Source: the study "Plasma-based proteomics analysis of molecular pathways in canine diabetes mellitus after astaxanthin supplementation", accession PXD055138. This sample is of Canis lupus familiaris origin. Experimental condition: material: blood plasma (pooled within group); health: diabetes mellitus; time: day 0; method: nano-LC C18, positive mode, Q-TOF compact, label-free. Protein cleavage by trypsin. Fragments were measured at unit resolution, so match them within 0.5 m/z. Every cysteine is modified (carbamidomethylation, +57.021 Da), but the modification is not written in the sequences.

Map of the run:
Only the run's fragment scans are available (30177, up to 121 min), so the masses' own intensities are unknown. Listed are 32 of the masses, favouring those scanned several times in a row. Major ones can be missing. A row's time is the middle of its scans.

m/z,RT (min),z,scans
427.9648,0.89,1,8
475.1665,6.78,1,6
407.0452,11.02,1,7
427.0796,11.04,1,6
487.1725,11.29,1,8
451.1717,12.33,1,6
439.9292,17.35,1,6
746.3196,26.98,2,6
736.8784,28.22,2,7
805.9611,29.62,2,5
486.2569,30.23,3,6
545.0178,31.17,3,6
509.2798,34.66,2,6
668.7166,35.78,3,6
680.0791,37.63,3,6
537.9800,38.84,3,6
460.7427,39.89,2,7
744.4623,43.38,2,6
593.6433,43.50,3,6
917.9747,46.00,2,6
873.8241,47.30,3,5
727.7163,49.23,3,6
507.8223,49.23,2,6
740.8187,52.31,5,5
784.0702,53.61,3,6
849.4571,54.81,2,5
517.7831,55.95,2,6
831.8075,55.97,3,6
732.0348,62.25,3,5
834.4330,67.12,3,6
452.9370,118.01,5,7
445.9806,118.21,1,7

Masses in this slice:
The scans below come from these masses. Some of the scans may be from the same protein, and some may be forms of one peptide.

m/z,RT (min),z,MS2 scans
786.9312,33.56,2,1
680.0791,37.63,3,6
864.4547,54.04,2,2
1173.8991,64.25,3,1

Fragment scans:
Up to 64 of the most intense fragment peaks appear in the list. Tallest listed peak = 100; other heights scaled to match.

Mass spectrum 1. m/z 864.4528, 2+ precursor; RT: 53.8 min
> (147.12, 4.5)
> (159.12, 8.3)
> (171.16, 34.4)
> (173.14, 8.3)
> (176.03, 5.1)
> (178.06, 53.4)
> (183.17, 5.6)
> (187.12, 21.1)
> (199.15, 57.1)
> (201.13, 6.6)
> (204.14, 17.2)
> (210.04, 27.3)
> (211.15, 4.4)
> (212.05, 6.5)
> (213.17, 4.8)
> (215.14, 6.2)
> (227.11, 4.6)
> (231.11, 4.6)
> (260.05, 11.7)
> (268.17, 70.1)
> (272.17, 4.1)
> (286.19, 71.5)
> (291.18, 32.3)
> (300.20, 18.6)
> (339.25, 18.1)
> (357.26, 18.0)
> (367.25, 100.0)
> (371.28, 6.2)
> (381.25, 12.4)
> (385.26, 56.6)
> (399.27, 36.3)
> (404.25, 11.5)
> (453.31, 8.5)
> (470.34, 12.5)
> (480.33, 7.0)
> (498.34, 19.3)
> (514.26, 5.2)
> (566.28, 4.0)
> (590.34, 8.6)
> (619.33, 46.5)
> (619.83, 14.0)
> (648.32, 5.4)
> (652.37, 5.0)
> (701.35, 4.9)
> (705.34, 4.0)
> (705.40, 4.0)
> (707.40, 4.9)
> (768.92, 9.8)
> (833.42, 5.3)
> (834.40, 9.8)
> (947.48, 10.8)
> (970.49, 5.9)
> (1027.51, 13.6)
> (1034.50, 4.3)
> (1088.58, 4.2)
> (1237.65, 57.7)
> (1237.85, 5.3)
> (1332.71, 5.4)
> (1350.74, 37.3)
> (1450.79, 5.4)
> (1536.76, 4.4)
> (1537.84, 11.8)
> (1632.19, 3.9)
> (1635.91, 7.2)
Leading candidate: LERETFQVLNMYGK [0.90]
Source protein: Transcription elongation factor SPT5 (SUPT5H, A0A8C0SID0)
Peaks accounted for:
| m/z | ion |
|---|---|
| 147.12 | y1 |
| 187.12 | y2-NH3 |
| 204.14 | y2 |
| 215.14 | a2 |
| 367.25 | y3 |
| 371.28 | a3 |
| 381.25 | b3-H2O |
| 399.27 | b3 |
| 480.33 | y4-H2O |
| 498.34 | y4 |
| 707.40 | y6-H2O |
| 1088.58 | a9 |

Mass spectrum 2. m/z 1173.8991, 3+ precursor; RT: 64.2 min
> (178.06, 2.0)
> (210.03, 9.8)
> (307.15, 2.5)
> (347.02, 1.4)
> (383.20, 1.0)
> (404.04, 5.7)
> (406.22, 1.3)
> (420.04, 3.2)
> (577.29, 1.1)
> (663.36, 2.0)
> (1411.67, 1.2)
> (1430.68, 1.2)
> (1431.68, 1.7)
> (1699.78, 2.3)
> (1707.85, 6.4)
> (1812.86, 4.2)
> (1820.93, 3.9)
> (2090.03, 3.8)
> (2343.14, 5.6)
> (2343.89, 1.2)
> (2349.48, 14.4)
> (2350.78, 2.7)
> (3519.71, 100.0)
Leading candidate: SQCLAEVERDELPGDLPSLAADFVEDKEVCK [0.60]
Source protein: Albumin (ALB, P49822), if the peptide is right
Peaks accounted for:
| m/z | ion |
|---|---|
| 307.15 | y2 |
| 406.22 | y3 |
| 663.36 | y5 |
| 1430.68 | b12 |
| 1699.78 | b15 |
| 1707.85 | y15 |
| 1812.86 | b16 |
| 1820.93 | y16 |
| 2090.03 | y19 |

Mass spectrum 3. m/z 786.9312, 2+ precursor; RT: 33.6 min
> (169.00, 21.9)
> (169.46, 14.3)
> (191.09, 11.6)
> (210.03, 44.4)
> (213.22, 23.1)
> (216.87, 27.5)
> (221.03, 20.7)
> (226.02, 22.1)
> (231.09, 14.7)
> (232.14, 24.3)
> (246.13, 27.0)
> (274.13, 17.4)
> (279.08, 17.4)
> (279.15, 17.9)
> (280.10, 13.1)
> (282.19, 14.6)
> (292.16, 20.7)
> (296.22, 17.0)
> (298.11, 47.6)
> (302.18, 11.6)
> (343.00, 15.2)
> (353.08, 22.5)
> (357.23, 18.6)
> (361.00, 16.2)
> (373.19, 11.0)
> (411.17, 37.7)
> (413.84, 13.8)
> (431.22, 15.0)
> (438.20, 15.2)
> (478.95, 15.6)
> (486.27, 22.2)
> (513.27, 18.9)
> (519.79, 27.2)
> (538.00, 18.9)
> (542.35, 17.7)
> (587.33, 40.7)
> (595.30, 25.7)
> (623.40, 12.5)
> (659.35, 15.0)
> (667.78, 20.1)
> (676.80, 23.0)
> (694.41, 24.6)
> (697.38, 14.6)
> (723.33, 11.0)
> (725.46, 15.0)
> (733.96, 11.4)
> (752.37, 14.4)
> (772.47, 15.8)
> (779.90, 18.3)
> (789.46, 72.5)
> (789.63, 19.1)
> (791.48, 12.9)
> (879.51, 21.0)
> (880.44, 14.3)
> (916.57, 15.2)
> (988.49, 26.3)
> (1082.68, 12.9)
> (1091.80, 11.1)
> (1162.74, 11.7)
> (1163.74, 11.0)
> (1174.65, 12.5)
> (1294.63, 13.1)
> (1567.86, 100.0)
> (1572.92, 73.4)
Leading candidate: CHLAIVPNHAVVSR [0.98]
Source protein: a variant or close relative of Transferrin-like domain-containing protein (LOC477072, A0A8I3QAD7)
Peaks accounted for:
| m/z | ion |
|---|---|
| 298.11 | b2 |
| 411.17 | b3 |
| 595.30 | b5 |
| 694.41 | b6 |
| 791.48 | b7 |
| 879.51 | y8 |
| 880.44 | y8+i |
| 1162.74 | y11 |
| 1294.63 | b12-NH3 |

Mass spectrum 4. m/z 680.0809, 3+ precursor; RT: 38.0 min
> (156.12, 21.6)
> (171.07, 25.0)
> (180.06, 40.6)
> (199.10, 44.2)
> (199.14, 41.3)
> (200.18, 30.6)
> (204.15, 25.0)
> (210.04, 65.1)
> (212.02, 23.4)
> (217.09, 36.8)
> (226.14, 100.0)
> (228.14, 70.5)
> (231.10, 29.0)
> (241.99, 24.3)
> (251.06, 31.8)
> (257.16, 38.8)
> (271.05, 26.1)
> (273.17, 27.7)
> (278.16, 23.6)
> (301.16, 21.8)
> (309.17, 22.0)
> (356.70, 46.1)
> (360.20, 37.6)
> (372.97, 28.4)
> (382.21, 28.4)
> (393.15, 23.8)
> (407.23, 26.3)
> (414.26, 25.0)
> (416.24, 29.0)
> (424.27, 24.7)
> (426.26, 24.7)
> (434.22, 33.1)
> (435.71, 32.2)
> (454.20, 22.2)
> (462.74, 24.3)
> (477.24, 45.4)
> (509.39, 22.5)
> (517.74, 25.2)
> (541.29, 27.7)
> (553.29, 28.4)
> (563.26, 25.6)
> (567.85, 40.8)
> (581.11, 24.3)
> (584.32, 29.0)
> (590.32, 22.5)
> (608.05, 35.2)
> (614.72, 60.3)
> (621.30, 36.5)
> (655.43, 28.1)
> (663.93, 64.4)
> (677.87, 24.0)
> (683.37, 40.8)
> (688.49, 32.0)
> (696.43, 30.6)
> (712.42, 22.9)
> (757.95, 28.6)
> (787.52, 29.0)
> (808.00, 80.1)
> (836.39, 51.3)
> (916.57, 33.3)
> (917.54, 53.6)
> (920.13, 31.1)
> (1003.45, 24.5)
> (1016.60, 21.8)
Leading candidate: no reliable match

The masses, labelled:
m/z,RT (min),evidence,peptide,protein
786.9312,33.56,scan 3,CHLAIVPNHAVVSR,a variant or close relative of Transferrin-like domain-containing protein (A0A8I3QAD7)
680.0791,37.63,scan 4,unlabelled,-
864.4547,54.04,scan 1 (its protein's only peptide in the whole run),LERETFQVLNMYGK,SUPT5H (rests on one peptide)
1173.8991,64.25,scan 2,SQCLAEVERDELPGDLPSLAADFVEDKEVCK (uncertain),"ALB, if the peptide is right"